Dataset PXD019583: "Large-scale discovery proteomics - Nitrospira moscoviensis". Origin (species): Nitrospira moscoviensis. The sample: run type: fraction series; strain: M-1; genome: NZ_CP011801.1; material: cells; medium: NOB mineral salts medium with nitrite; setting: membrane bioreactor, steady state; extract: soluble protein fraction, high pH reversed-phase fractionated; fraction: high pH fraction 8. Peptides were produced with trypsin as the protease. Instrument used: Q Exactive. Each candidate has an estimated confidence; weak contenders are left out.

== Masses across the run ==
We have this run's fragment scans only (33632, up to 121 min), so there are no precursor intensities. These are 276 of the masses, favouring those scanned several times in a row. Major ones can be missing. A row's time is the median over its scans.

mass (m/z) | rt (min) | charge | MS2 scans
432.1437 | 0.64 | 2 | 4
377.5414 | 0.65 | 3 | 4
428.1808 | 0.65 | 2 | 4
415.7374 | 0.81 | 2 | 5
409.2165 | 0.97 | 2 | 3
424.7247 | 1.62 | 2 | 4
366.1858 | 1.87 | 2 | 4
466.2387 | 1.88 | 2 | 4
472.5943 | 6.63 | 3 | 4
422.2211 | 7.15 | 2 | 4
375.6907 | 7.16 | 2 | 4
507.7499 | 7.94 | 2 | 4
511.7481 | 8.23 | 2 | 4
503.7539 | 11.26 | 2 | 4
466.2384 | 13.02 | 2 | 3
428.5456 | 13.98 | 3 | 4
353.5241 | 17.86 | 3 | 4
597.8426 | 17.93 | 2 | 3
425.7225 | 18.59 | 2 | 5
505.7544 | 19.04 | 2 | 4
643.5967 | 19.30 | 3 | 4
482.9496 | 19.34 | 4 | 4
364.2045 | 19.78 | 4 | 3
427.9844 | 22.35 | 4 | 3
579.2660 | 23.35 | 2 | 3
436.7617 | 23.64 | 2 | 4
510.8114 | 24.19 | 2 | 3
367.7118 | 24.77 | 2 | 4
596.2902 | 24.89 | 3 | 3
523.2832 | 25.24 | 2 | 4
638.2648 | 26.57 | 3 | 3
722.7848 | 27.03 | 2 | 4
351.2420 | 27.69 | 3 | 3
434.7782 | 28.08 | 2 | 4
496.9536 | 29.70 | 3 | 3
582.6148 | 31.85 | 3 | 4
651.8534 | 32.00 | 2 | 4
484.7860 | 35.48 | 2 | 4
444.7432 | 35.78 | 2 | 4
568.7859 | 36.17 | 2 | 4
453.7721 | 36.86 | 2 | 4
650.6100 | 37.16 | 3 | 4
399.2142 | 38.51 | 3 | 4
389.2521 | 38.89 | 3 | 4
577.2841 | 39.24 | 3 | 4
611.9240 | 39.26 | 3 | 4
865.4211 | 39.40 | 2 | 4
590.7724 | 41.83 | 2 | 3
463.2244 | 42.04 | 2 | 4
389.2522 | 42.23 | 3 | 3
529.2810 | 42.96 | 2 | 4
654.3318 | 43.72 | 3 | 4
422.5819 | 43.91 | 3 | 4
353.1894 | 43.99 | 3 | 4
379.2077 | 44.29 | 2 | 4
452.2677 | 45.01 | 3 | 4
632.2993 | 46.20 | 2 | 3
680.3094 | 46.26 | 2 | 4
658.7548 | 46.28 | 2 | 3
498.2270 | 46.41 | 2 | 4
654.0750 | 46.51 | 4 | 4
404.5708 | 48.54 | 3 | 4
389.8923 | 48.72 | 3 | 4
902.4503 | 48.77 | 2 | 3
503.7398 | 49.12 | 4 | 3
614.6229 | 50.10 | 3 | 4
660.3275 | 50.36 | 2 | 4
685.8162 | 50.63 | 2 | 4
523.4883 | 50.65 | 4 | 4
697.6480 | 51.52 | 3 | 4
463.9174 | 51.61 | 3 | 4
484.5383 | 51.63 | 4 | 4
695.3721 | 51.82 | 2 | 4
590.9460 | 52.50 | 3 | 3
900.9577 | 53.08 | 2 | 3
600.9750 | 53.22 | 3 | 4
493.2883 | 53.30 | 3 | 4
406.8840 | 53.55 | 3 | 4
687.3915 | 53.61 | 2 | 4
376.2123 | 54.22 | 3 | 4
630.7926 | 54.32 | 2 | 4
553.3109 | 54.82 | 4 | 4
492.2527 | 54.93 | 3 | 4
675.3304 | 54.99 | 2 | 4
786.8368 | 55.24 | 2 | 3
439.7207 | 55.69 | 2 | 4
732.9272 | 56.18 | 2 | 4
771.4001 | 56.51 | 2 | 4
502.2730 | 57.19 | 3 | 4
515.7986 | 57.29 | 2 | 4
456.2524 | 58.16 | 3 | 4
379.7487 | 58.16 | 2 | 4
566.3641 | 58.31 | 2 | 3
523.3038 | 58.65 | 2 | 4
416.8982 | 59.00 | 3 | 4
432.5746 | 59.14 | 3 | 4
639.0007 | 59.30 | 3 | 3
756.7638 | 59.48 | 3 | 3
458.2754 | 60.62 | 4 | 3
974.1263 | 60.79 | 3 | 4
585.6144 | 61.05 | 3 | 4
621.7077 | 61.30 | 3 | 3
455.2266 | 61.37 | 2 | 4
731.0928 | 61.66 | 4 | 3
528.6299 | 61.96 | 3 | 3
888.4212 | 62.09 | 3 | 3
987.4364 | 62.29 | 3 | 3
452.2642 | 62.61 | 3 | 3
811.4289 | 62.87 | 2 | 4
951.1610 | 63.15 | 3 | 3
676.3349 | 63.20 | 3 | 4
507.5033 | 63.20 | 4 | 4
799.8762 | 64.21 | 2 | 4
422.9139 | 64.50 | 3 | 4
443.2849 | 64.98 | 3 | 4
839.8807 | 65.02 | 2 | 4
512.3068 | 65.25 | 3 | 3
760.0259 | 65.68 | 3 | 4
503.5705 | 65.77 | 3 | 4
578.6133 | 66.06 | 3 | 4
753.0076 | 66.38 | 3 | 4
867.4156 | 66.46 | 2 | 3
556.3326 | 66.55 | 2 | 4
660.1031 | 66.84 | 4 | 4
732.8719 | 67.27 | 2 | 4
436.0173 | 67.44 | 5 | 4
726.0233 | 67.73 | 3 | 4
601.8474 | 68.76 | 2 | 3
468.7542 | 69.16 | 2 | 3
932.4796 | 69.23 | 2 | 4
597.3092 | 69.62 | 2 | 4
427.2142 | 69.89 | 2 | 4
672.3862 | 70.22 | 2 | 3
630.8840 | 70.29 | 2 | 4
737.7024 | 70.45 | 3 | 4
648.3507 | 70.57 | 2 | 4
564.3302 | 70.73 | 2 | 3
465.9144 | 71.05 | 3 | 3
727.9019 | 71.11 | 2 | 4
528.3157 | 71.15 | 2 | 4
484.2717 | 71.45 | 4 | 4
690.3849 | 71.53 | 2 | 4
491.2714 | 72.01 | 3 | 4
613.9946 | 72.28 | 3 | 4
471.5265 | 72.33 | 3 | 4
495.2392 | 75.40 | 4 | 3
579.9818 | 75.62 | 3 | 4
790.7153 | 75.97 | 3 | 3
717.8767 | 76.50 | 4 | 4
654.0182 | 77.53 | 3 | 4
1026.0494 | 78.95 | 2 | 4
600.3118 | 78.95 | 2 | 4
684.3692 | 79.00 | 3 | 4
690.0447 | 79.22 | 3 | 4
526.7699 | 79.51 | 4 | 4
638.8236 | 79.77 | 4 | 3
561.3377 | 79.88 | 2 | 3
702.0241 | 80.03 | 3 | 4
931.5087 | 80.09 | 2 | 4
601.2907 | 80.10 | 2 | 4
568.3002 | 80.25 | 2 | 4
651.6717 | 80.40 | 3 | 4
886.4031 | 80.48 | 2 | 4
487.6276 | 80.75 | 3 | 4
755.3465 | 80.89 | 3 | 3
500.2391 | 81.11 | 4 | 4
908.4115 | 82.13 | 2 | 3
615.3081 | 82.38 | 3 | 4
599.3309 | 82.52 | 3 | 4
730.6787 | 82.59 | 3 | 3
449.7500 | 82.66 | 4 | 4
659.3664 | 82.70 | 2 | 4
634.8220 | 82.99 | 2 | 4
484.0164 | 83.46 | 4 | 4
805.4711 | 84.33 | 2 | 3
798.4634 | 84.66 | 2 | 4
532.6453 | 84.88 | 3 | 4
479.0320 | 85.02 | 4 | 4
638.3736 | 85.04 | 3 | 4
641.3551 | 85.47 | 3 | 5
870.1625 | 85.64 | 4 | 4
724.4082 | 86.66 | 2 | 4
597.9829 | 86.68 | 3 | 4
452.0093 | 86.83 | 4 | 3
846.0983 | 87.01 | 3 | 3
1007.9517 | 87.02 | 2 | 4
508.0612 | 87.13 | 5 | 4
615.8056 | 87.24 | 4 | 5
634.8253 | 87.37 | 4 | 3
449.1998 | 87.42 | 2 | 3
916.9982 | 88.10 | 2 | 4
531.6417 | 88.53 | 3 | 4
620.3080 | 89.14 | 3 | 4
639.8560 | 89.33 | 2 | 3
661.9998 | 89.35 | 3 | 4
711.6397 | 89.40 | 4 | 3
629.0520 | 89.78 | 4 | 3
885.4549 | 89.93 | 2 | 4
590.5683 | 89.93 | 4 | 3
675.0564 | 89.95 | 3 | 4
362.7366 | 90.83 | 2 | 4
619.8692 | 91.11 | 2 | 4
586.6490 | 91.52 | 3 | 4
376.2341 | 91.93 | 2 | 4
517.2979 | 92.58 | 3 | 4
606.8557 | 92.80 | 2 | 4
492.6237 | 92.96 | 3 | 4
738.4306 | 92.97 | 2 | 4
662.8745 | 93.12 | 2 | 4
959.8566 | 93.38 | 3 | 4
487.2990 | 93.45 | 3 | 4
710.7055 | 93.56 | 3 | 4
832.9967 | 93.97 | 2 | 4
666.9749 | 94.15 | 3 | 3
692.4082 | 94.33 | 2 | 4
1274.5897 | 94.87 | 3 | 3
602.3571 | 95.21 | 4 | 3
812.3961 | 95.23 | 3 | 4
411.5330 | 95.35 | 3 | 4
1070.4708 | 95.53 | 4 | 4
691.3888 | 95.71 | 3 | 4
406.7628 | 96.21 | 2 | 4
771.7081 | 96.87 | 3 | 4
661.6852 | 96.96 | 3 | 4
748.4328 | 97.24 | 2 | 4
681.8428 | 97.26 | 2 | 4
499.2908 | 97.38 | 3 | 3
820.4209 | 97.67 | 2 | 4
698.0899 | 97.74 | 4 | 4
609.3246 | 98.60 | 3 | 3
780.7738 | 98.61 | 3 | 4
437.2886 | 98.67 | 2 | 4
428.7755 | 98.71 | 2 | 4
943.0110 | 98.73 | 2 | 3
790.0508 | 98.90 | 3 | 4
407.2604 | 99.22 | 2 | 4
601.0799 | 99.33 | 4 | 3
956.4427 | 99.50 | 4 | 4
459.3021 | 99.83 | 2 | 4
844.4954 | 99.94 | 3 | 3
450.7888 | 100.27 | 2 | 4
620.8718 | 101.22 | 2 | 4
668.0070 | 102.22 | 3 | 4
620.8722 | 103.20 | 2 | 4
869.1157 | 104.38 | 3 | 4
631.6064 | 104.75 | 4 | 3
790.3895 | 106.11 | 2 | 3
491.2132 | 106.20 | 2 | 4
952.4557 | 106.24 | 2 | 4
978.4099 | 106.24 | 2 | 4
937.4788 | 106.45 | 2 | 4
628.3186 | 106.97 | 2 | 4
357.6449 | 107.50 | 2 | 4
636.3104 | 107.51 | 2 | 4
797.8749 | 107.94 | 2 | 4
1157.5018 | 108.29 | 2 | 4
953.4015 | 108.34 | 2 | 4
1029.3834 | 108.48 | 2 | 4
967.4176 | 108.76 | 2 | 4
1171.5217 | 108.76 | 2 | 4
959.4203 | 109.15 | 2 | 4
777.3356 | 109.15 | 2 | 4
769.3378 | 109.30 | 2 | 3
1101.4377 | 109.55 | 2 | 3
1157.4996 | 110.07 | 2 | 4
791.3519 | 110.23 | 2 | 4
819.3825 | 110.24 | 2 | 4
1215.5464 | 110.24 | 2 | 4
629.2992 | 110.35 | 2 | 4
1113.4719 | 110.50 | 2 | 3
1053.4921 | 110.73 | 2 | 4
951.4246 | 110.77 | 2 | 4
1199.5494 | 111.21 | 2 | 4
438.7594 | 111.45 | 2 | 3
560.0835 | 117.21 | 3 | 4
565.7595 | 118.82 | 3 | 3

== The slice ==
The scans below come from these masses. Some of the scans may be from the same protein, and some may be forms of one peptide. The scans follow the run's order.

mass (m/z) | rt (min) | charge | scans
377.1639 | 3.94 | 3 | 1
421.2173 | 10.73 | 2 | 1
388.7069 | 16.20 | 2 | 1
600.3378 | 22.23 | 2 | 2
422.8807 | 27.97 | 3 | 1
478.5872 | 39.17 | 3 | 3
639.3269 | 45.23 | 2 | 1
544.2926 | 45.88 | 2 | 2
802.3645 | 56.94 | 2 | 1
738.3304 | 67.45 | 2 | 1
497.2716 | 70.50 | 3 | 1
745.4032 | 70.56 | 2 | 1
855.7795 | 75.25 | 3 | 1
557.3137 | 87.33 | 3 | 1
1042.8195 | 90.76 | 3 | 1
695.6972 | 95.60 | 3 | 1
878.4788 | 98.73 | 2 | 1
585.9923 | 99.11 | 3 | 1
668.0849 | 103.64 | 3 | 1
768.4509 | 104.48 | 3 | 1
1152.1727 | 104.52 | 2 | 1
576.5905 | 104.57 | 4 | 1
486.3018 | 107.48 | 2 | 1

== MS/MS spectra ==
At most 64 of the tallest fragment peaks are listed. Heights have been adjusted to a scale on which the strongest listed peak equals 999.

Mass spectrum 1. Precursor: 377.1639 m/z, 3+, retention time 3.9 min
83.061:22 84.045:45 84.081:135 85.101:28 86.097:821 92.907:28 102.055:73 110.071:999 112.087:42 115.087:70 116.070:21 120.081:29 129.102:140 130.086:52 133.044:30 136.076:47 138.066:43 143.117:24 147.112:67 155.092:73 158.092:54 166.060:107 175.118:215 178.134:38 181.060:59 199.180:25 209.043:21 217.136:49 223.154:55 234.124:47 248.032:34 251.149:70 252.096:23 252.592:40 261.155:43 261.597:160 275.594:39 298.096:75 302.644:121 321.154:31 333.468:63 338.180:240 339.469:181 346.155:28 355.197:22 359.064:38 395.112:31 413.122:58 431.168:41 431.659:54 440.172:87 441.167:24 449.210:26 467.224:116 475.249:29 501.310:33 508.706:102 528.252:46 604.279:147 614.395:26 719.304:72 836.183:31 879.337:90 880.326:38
Fragment assignments: 84.045 E-18 immonium, 86.097 L/I immonium, 102.055 E immonium, 110.071 H immonium, 112.087 R-17 immonium, 133.044 C(cam) immonium, 136.076 Y immonium, 158.092 y1-17, 175.118 y1, 223.154 a2, 251.149 b2, 298.096 HC[Carbamidomethyl] internal, 302.644 y4^2+, 321.154 y2-17, 338.180 y2, 339.469 y7^3+, 413.122 HC[Carbamidomethyl]D internal, 431.168 y6-18^2+, 431.659 y6-17^2+, 440.172 y6^2+, 449.210 y3-18, 467.224 y3, 508.706 y7^2+, 604.279 y4, 719.304 y5, 879.337 y6
Candidate peptides:
  IHC[Carbamidomethyl]DHEYR | 99%

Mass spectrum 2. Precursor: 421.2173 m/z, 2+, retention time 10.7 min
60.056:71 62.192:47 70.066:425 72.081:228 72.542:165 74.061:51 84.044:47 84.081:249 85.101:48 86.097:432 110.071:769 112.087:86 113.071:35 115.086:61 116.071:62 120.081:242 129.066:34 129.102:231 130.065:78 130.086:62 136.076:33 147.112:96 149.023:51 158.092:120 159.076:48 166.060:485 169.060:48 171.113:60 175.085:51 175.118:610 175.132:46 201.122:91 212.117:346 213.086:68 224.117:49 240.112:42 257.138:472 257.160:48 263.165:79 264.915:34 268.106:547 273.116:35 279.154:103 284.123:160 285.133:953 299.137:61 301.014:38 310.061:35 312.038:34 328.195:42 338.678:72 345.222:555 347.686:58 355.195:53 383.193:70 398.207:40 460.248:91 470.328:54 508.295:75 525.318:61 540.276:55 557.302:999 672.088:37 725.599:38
Fragment assignments: 70.066 P immonium, 72.081 V immonium, 110.071 H immonium, 112.087 R-17 immonium, 120.081 F immonium, 158.092 y1-17, 171.113 AV internal, 175.118 y1, 213.086 PD internal, 257.138 a2, 257.160 y2-17, 279.154 y5^2+, 284.123 PDA internal, 285.133 b2, 328.195 y3-17, 338.678 y6-18^2+, 345.222 y3, 347.686 y6^2+, 383.193 PDAV internal, 460.248 y4, 540.276 y5-17, 557.302 y5
Candidate peptides:
  FHPDAVR | 99%

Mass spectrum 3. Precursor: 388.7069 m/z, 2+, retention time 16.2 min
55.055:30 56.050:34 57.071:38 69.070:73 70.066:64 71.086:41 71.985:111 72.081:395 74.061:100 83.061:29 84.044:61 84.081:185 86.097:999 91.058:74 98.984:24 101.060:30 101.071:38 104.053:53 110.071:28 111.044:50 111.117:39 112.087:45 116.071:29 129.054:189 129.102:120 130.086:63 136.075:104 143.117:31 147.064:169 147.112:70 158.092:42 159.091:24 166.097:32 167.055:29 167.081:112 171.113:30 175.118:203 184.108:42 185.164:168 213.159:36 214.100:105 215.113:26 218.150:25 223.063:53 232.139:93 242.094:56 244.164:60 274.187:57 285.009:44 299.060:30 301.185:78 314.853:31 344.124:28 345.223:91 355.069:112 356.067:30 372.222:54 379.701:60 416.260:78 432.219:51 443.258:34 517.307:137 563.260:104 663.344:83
Fragment assignments: 74.061 T immonium, 84.044 Q-17 immonium, 86.097 L/I immonium, 101.071 a1, 104.053 M immonium, 112.087 R-17 immonium, 158.092 y1-17, 175.118 y1, 215.113 y2-17, 232.139 y2, 242.094 b2-18, 344.124 b3-17, 345.223 y3, 379.701 precursor-18^2+, 416.260 y4, 517.307 y5
Candidate peptides:
  QMTALGR | 99%
Likely also present: IGYAAGPK/2 at m/z 388.72, with 147.112 y1, 171.113 b2, 244.164 y2, 301.185 y3, 372.222 y4, 443.258 y5, 663.344 y7

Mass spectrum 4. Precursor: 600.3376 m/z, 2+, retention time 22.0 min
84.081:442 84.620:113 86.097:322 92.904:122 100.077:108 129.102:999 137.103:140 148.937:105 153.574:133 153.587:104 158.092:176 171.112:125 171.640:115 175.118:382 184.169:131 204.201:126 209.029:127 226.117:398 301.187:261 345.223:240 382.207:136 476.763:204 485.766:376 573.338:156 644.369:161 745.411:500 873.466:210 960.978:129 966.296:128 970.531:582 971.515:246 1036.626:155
Fragment assignments: 84.081 K-17 immonium, 86.097 L/I immonium, 158.092 y1-17, 171.112 VA internal, 175.118 y1, 226.117 PQ internal, 345.223 y3, 476.763 y9-18^2+, 485.766 y9^2+, 573.338 y5, 644.369 y6, 745.411 y7, 873.466 y8, 970.531 y9
Candidate peptides:
  KTPQTALDVAR | 99%

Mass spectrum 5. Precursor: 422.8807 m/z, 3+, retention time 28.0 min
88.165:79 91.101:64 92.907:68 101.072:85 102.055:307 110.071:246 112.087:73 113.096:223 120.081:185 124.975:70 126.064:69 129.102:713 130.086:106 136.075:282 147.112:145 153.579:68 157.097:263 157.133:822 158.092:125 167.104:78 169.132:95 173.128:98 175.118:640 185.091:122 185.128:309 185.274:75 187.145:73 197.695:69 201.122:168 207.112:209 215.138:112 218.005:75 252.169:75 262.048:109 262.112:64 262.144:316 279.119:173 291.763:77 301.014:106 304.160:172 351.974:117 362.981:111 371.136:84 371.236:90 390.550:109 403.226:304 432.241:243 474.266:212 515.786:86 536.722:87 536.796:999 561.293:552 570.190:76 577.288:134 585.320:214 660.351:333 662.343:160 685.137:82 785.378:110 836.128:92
Fragment assignments: 102.055 E immonium, 112.087 R-17 immonium, 136.075 Y immonium, 158.092 y1-17, 175.118 y1, 207.112 a2, 304.160 y2, 403.226 y3, 474.266 y4, 561.293 y5, 577.288 b5
Candidate peptides:
  AYKDVESAVER | 99%

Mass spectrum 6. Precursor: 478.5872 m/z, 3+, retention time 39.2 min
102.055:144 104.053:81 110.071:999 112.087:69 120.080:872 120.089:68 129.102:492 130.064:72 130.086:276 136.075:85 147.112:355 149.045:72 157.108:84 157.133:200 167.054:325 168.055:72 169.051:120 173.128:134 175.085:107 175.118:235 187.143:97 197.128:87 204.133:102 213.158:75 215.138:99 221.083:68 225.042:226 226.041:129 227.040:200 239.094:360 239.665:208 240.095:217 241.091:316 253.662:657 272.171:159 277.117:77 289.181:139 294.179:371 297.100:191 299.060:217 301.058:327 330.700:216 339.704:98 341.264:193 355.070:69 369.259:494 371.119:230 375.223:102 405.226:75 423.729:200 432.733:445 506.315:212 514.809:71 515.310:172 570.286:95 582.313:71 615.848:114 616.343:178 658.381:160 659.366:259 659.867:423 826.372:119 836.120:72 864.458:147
Fragment assignments: 102.055 E immonium, 110.071 H immonium, 112.087 R-17 immonium, 120.080 b2-17^2+, 129.102 y1-18, 130.086 y1-17, 147.112 y1, 213.158 VI internal, 253.662 b4^2+, 277.117 FE internal, 289.181 b5^2+, 294.179 y2, 330.700 b6-18^2+, 339.704 b6^2+, 341.264 a3, 369.259 b3, 375.223 b7^2+, 423.729 b8-18^2+, 432.733 b8^2+, 506.315 b4, 570.286 y4, 864.458 b8
Candidate peptides:
  RVIHATADFEFK | 99%

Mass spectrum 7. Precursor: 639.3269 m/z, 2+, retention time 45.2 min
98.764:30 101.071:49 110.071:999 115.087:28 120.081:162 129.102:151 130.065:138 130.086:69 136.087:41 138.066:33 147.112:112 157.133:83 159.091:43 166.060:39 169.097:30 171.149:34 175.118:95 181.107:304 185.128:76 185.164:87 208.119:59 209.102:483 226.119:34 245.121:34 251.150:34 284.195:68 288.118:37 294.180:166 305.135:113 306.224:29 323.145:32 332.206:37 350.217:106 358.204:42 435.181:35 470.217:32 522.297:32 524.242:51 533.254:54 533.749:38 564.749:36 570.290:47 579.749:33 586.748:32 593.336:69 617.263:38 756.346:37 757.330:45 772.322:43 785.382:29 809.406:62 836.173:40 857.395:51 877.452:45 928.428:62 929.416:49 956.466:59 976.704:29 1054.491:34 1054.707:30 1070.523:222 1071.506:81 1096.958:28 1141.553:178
Against scan 6, this peptide measures about 156.10 Da lighter. Recurring here: scan 6's y1, y2 and y4. Moved by the same mass: that scan's b4 to 350.217 (b3 here).
Fragment assignments: 110.071 H immonium, 120.081 F immonium, 129.102 y1-18, 130.086 y1-17, 147.112 y1, 185.164 a2, 288.118 TAD internal, 294.180 y2, 332.206 b3-18, 350.217 b3, 435.181 TADF internal, 522.297 b5, 524.242 y9-18^2+, 533.254 y9^2+, 570.290 y4, 593.336 b6, 756.346 y6, 857.395 y7, 928.428 y8
Candidate peptides:
  VIHATADFEFK | 99%
Likely also present: HANFSEAIFSR/2 at m/z 639.81, with 175.118 y1, 209.102 b2, 323.145 b3, 809.406 y7, 1070.523 y9, 1141.553 y10

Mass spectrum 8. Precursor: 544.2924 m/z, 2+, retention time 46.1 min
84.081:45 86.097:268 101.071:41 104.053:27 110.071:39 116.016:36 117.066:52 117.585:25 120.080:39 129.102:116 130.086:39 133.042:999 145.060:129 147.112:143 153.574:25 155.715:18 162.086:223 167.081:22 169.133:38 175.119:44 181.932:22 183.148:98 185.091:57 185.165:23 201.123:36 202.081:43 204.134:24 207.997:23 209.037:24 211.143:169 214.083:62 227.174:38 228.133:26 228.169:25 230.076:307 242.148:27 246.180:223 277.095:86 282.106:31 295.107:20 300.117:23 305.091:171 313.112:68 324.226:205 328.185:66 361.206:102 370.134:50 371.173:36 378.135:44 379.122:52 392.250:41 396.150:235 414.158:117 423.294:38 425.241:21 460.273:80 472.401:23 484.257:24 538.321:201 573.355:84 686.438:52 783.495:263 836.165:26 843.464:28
Fragment assignments: 84.081 K-17 immonium, 86.097 L/I immonium, 117.066 a2, 129.102 y1-18, 130.086 y1-17, 133.042 C(cam) immonium, 145.060 b2, 147.112 y1, 228.169 y2-18, 246.180 y2, 277.095 a3, 305.091 b3, 324.226 PLL internal, 328.185 LVD internal, 361.206 y3, 371.173 C[Carbamidomethyl]PL internal, 392.250 y7^2+, 423.294 PLLV internal, 460.273 y4, 484.257 C[Carbamidomethyl]PLL internal, 538.321 PLLVD internal, 573.355 y5, 686.438 y6, 783.495 y7
Candidate peptides:
  SGC[Carbamidomethyl]PLLVDVK | 99%

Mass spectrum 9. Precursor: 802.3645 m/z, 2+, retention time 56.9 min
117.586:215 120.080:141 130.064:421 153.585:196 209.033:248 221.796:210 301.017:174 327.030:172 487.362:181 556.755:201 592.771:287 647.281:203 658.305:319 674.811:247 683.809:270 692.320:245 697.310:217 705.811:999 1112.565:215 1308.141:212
Fragment assignments: none made
Candidate peptides: unidentified

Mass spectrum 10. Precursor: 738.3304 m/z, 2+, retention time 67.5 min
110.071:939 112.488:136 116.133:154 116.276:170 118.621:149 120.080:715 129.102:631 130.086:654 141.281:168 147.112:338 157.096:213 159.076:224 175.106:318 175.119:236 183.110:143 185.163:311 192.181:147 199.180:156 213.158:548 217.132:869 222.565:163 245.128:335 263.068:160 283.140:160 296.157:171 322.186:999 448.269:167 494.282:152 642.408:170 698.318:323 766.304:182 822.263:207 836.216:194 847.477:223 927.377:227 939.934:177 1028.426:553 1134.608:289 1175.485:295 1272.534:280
Fragment assignments: none made
Candidate peptides: none found

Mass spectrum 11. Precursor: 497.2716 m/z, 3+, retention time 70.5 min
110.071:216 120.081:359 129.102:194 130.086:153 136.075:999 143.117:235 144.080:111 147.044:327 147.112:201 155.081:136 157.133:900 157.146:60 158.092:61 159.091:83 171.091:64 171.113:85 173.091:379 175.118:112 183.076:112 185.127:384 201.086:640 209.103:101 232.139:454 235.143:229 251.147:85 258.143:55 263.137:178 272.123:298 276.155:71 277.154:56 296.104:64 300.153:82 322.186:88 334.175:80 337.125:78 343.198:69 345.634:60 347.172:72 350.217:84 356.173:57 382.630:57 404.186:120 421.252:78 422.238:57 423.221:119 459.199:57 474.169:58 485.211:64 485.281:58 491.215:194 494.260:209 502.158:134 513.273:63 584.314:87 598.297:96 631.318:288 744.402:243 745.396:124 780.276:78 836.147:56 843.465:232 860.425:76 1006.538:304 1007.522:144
Fragment assignments: 110.071 H immonium, 120.081 F immonium, 129.102 y1-18, 130.086 y1-17, 136.075 Y immonium, 143.117 AV-28 internal, 147.112 y1, 157.133 a2, 171.113 AV internal, 173.091 AE-28 internal, 183.076 AE-18 internal, 185.127 b2, 201.086 AE internal, 209.103 HA internal, 235.143 VY-28 internal, 251.147 LH internal, 258.143 y2-18, 263.137 VY internal, 272.123 AEA internal, 276.155 y2, 300.153 EAV internal, 322.186 LHA internal, 334.175 AVY internal, 350.217 VLH internal, 356.173 HAF internal, 421.252 VLHA internal, 422.238 y7^2+, 423.221 y3, 485.211 HAFE internal, 494.260 y4, 631.318 y5, 744.402 y6, 843.465 y7, 1006.538 y8
Candidate peptides:
  LAEAVYVLHAFEK | 99%

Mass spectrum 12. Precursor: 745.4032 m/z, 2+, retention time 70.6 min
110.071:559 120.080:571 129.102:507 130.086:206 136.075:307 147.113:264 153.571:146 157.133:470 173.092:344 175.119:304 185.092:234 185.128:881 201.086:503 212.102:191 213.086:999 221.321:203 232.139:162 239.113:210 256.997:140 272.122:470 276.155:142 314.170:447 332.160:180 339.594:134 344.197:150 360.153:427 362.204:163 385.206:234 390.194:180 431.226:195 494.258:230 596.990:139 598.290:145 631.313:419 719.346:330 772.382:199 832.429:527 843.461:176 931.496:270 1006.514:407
The same neutral mass as scan 11, at another charge and at about the same time. The peaks in common include that scan's b2, y1, y2, y4, y5 and y7.
Fragment assignments: 110.071 H immonium, 120.080 F immonium, 129.102 y1-18, 130.086 y1-17, 136.075 Y immonium, 147.113 y1, 157.133 a2, 185.128 b2, 272.122 AEA internal, 276.155 y2, 314.170 b3, 362.204 VYV internal, 385.206 b4, 494.258 y4, 631.313 y5, 843.461 y7
Candidate peptides:
  LAEAVYVLHAFEK | 99%

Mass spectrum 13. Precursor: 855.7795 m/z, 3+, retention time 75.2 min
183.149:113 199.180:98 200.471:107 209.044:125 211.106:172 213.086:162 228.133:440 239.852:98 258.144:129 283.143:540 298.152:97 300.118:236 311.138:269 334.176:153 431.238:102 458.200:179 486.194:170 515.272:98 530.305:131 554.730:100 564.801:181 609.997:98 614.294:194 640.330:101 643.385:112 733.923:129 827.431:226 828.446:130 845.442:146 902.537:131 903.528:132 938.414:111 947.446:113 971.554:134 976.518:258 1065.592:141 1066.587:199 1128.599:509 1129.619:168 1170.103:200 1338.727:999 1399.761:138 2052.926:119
Fragment assignments: 211.106 b2-17, 228.133 b2, 258.144 SGL internal, 300.118 PSD internal, 486.194 PSDW internal, 564.801 y11^2+, 614.294 b11^2+, 733.923 y14^2+, 827.431 y8-18, 845.442 y8, 976.518 y18^2+, 1128.599 y11, 1338.727 y13
Candidate peptides:
  VQSGLEPSDWKPLPSVGSGVQELR | 90%

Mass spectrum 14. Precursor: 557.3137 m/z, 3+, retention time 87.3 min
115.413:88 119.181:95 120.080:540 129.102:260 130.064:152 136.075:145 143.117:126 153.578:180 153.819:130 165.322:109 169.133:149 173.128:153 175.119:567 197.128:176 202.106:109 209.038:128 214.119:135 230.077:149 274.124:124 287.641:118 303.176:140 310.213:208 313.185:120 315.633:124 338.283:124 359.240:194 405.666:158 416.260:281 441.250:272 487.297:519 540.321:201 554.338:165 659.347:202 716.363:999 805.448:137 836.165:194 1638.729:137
Fragment assignments: 169.133 a2, 175.119 y1, 197.128 b2, 230.077 GGD internal, 303.176 y2, 310.213 PVL internal, 313.185 ALQ internal, 416.260 y3, 441.250 PVLM internal, 487.297 y4, 540.321 b5, 554.338 PVLML internal, 659.347 y6, 716.363 y7
Candidate peptides:
  VPVLMLTSLGGDALQR | 99%

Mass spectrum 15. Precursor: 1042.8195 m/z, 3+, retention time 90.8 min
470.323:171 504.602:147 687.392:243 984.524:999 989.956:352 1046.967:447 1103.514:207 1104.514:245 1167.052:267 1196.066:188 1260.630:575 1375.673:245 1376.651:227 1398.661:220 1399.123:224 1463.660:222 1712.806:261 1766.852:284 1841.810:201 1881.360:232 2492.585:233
Fragment assignments: 687.392 y5, 984.524 y8, 1046.967 y18^2+, 1103.514 y19^2+, 1260.630 y10, 1375.673 y11, 1398.661 y25^2+
Candidate peptides:
  SIEDGSFAIIDHEAGAHDFEPAEWQVVR as its M+1 isotope | 90%

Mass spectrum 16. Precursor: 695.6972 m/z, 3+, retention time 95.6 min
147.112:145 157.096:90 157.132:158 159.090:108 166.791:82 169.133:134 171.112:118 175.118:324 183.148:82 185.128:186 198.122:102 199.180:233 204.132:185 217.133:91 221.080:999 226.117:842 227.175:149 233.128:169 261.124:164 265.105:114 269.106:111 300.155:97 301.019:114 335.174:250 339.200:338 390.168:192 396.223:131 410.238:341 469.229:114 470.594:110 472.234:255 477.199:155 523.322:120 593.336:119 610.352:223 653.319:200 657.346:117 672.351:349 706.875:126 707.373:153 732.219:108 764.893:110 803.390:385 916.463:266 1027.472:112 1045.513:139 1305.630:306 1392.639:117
Fragment assignments: 147.112 y1, 171.112 b2, 204.132 y2, 335.174 y3, 339.200 LPQ internal, 390.168 PYE internal, 396.223 b4, 410.238 PQIA internal, 472.234 y4, 477.199 SPYE internal, 523.322 PQIAI internal, 610.352 PQIAIS internal, 653.319 y11^2+, 672.351 y6, 803.390 y7, 916.463 y8, 1045.513 y9, 1305.630 y11
Candidate peptides:
  GLPQIAISPYELMSLHMGK | 99%

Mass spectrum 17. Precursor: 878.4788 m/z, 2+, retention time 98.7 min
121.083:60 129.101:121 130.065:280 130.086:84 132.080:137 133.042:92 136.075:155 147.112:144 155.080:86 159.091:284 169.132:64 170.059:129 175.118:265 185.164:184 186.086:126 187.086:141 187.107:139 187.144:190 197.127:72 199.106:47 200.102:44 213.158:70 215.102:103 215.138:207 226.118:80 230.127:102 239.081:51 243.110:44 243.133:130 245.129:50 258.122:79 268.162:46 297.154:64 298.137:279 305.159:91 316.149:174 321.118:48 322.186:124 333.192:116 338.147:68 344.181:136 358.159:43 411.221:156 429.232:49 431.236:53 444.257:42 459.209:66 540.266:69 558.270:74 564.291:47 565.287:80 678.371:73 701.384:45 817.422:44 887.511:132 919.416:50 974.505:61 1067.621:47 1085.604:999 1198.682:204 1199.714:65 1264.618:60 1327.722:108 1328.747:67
Fragment assignments: 175.118 y1, 187.107 a2, 215.102 b2, 298.137 b3-18, 316.149 b3, 344.181 TLE internal, 411.221 b4-18, 429.232 b4, 431.236 y4, 444.257 y8^2+, 540.266 b5-18, 558.270 b5, 887.511 y8, 1085.604 y10, 1198.682 y11, 1327.722 y12
Candidate peptides:
  DVTLELPTPFIVAQGR | 99%

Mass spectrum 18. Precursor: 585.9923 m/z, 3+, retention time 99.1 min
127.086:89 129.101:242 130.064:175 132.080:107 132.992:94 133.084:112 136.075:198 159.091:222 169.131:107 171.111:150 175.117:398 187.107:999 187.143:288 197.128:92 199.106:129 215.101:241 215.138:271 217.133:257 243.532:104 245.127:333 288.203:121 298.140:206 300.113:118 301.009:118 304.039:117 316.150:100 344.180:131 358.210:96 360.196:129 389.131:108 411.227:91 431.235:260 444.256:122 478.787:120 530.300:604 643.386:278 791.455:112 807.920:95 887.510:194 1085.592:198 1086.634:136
The same neutral mass as scan 17, at another charge and at about the same time. Shared peaks include that scan's b2, b3, y1, y4, y8, y8^2+ and y10.
Fragment assignments: 171.111 VA internal, 175.117 y1, 187.107 a2, 187.143 TL-28 internal, 197.128 TL-18 internal, 199.106 PT internal, 215.101 b2, 215.138 TL internal, 217.133 PF-28 internal, 245.127 PF internal, 298.140 b3-18, 316.150 b3, 344.180 TLE internal, 358.210 PFI internal, 360.196 y3, 411.227 b4-18, 431.235 y4, 444.256 y8^2+, 530.300 y5, 643.386 y6, 887.510 y8, 1085.592 y10
Candidate peptides:
  DVTLELPTPFIVAQGR | 99%

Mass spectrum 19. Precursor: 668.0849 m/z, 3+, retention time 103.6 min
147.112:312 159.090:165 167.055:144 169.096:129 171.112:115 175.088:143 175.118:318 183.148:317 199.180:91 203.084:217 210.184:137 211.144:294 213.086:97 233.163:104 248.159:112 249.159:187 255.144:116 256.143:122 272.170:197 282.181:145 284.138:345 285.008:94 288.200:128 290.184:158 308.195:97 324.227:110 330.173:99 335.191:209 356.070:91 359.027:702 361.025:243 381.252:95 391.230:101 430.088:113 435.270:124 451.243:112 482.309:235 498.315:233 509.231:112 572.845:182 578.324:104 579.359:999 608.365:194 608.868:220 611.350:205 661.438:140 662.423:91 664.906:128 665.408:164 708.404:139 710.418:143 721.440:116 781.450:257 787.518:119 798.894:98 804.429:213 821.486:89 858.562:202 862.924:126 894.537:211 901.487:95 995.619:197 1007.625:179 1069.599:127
Fragment assignments: 147.112 y1, 169.096 b2-17, 248.159 y2, 282.181 PIA internal, 330.173 b4, 335.191 y3, 391.230 b9^2+, 435.270 AIIH internal, 498.315 y9^2+, 572.845 b12^2+, 608.365 b13^2+, 608.868 b13^2+ M+1, 611.350 b7, 664.906 b14^2+, 665.408 b14^2+ M+1, 710.418 b8, 721.440 b15^2+, 781.450 b9, 787.518 y7, 858.562 y8, 894.537 b10, 995.619 y9, 1007.625 b11
Candidate peptides:
  KGGSPIAVAIIHALLLLSTK | 99%

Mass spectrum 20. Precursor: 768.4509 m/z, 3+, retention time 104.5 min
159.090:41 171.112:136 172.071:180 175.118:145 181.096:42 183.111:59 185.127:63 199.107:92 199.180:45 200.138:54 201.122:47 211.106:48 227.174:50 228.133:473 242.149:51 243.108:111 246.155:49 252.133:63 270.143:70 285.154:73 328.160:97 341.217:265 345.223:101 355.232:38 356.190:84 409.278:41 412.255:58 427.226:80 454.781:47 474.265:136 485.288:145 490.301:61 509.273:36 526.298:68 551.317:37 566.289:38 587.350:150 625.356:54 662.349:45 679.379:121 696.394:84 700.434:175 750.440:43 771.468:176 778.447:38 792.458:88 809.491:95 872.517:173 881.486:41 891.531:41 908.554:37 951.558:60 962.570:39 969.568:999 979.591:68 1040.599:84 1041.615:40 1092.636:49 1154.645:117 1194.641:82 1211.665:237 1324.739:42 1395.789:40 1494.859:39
Fragment assignments: 171.112 VA internal, 172.071 NG internal, 175.118 y1, 181.096 PT-18 internal, 185.127 AI internal, 199.107 PT internal, 199.180 LL-28 internal, 200.138 a2, 211.106 b2-17, 227.174 LL internal, 228.133 b2, 242.149 GAI internal, 243.108 NGA internal, 246.155 y2, 252.133 APT-18 internal, 270.143 APT internal, 285.154 LNG internal, 341.217 b3, 345.223 y3, 355.232 AIVA internal, 356.190 LNGA internal, 474.265 y4, 485.288 y9^2+, 551.317 b5-17, 587.350 y5, 625.356 b6, 679.379 b7-17, 696.394 b7, 700.434 y6, 771.468 y7, 792.458 b8-17, 809.491 b8, 872.517 y8, 891.531 b9-17, 908.554 b9, 951.558 y9-18, 962.570 b10-17, 969.568 y9, 979.591 b10, 1040.599 y10, 1154.645 y11, 1194.641 y12-17, 1211.665 y12, 1324.739 y13, 1395.789 y14, 1494.859 y15
Candidate peptides:
  LNLLNGAIVAIGNAPTALLEVAR | 99%

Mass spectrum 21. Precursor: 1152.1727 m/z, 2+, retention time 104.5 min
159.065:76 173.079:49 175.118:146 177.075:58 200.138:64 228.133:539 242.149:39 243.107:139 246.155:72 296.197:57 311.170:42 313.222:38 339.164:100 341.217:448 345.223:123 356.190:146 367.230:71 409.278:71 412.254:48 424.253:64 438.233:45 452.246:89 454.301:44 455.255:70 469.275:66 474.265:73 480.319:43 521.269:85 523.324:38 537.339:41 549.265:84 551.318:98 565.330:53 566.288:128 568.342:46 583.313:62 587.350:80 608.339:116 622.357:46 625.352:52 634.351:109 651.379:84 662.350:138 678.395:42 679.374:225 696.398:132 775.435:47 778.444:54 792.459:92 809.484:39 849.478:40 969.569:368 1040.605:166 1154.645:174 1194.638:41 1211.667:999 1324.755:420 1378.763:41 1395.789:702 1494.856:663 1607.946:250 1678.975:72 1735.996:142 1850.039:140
Same neutral mass as scan 20, at another charge and at about the same time. Shared peaks include that scan's y5, y9, y10, y11, y12, y13, y14 and y15.
Fragment assignments: 175.118 y1, 200.138 a2, 228.133 b2, 242.149 GAI internal, 243.107 NGA internal, 246.155 y2, 313.222 a3, 341.217 b3, 345.223 y3, 356.190 LNGA internal, 454.301 b4, 455.255 NLLN internal, 474.265 y4, 551.318 b5-17, 568.342 b5, 587.350 y5, 608.339 b6-17, 625.352 PTALLE internal, 678.395 b7-18, 679.374 b7-17, 696.398 b7, 792.459 b8-17, 809.484 b8, 969.569 y9, 1040.605 y10, 1154.645 y11, 1194.638 y12-17, 1211.667 y12, 1324.755 y13, 1378.763 y14-17, 1395.789 y14, 1494.856 y15, 1607.946 y16, 1678.975 y17, 1735.996 y18, 1850.039 y19
Candidate peptides:
  LNLLNGAIVAIGNAPTALLEVAR | 99%

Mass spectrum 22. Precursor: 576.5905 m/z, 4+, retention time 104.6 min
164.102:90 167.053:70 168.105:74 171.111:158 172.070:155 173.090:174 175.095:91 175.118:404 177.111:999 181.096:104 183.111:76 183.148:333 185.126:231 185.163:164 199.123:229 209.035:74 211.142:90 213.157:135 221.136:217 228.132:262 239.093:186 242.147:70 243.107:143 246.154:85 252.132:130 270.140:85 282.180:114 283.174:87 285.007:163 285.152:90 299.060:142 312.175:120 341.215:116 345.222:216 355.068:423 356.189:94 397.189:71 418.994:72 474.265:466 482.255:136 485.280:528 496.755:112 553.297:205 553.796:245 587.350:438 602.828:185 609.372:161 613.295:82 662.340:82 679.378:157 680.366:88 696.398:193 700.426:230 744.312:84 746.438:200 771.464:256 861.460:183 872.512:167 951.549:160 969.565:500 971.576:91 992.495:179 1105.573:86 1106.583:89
Same neutral mass as scan 20, at another charge and at about the same time. Recurring here: scan 20's y2, y3, y4, y5, y6, y7, y8 and y9.
Fragment assignments: 175.118 y1, 228.132 b2, 242.147 GAI internal, 243.107 NGA internal, 246.154 y2, 285.152 LNG internal, 341.215 b3, 345.222 y3, 356.189 LNGA internal, 474.265 y4, 587.350 y5, 679.378 b7-17, 696.398 b7, 700.426 y6, 771.464 y7, 872.512 y8, 951.549 y9-18, 969.565 y9
Candidate peptides:
  LNLLNGAIVAIGNAPTALLEVAR | 99%
Likely also present: ATPIAEAMMALVLMDHALLHR/4 at m/z 576.80, with 173.090 b2, 270.140 b3, 312.175 y2, 746.438 y6, 861.460 y7, 992.495 y8

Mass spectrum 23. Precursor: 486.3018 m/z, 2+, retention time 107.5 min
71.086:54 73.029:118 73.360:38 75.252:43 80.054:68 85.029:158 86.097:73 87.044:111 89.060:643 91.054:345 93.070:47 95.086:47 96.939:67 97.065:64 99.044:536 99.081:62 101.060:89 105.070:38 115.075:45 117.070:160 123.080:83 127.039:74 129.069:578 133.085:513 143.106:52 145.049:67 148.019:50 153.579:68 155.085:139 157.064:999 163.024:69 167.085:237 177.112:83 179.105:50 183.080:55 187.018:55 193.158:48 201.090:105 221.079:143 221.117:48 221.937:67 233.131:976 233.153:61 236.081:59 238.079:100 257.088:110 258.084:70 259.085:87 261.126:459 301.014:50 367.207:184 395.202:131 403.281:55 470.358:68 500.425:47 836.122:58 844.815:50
Fragment assignments: none made
Candidate peptides: no confident match

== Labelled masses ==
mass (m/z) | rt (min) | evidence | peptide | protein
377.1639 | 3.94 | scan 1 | IHC[Carbamidomethyl]DHEYR | Phage-related protein (A0A0K2GCY5)
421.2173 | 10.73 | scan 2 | FHPDAVR | cbiC
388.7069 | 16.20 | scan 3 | QMTALGR | cbiC
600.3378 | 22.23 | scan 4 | KTPQTALDVAR | Phage-related protein (A0A0K2GCY5)
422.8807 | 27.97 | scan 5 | AYKDVESAVER | Uncharacterized protein (A0A0K2G8D9)
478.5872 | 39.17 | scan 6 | RVIHATADFEFK | cbiC
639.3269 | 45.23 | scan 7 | VIHATADFEFK | cbiC
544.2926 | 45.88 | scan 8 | SGC[Carbamidomethyl]PLLVDVK | cbiC
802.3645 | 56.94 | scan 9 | unlabelled | -
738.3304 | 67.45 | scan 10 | unlabelled | -
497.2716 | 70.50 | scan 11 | LAEAVYVLHAFEK | Phage-related protein (A0A0K2GCY5)
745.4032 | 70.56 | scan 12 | LAEAVYVLHAFEK | Phage-related protein (A0A0K2GCY5)
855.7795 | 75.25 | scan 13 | VQSGLEPSDWKPLPSVGSGVQELR | Phage-related protein (A0A0K2GCY5)
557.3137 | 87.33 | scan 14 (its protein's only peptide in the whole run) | VPVLMLTSLGGDALQR | Response regulatory domain-containing protein (A0A0K2GDS0) (rests on one peptide)
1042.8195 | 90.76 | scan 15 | SIEDGSFAIIDHEAGAHDFEPAEWQVVR as its M+1 isotope | cbiC
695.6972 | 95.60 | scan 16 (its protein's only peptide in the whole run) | GLPQIAISPYELMSLHMGK | Helix-turn-helix, type 11 domain protein (A0A0K2GGA2) (rests on one peptide)
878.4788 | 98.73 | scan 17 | DVTLELPTPFIVAQGR | cbiC
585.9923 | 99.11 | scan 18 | DVTLELPTPFIVAQGR | cbiC
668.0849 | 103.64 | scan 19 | KGGSPIAVAIIHALLLLSTK | cbiC
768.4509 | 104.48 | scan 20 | LNLLNGAIVAIGNAPTALLEVAR | cbiC
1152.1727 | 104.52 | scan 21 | LNLLNGAIVAIGNAPTALLEVAR | cbiC
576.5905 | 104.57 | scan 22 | LNLLNGAIVAIGNAPTALLEVAR | cbiC
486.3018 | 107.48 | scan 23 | unlabelled | -

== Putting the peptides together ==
- Scans 1, 4, 11, 12 and 13: 4 peptides of Phage-related protein (NITMOv2_2030, A0A0K2GCY5). These scans cover residues 32-63, 70-82 and 86-96 of its 109 residues.
- Scans 2, 3, 6, 7, 8, 15, 17, 18, 19, 20, 21 and 22: 9 peptides of Cobalt-precorrin-8X methylmutase (cbiC, A0A0K2GAX8). These scans cover residues 6-52, 57-63, 71-80, 129-151 and 178-213 of its 216 residues.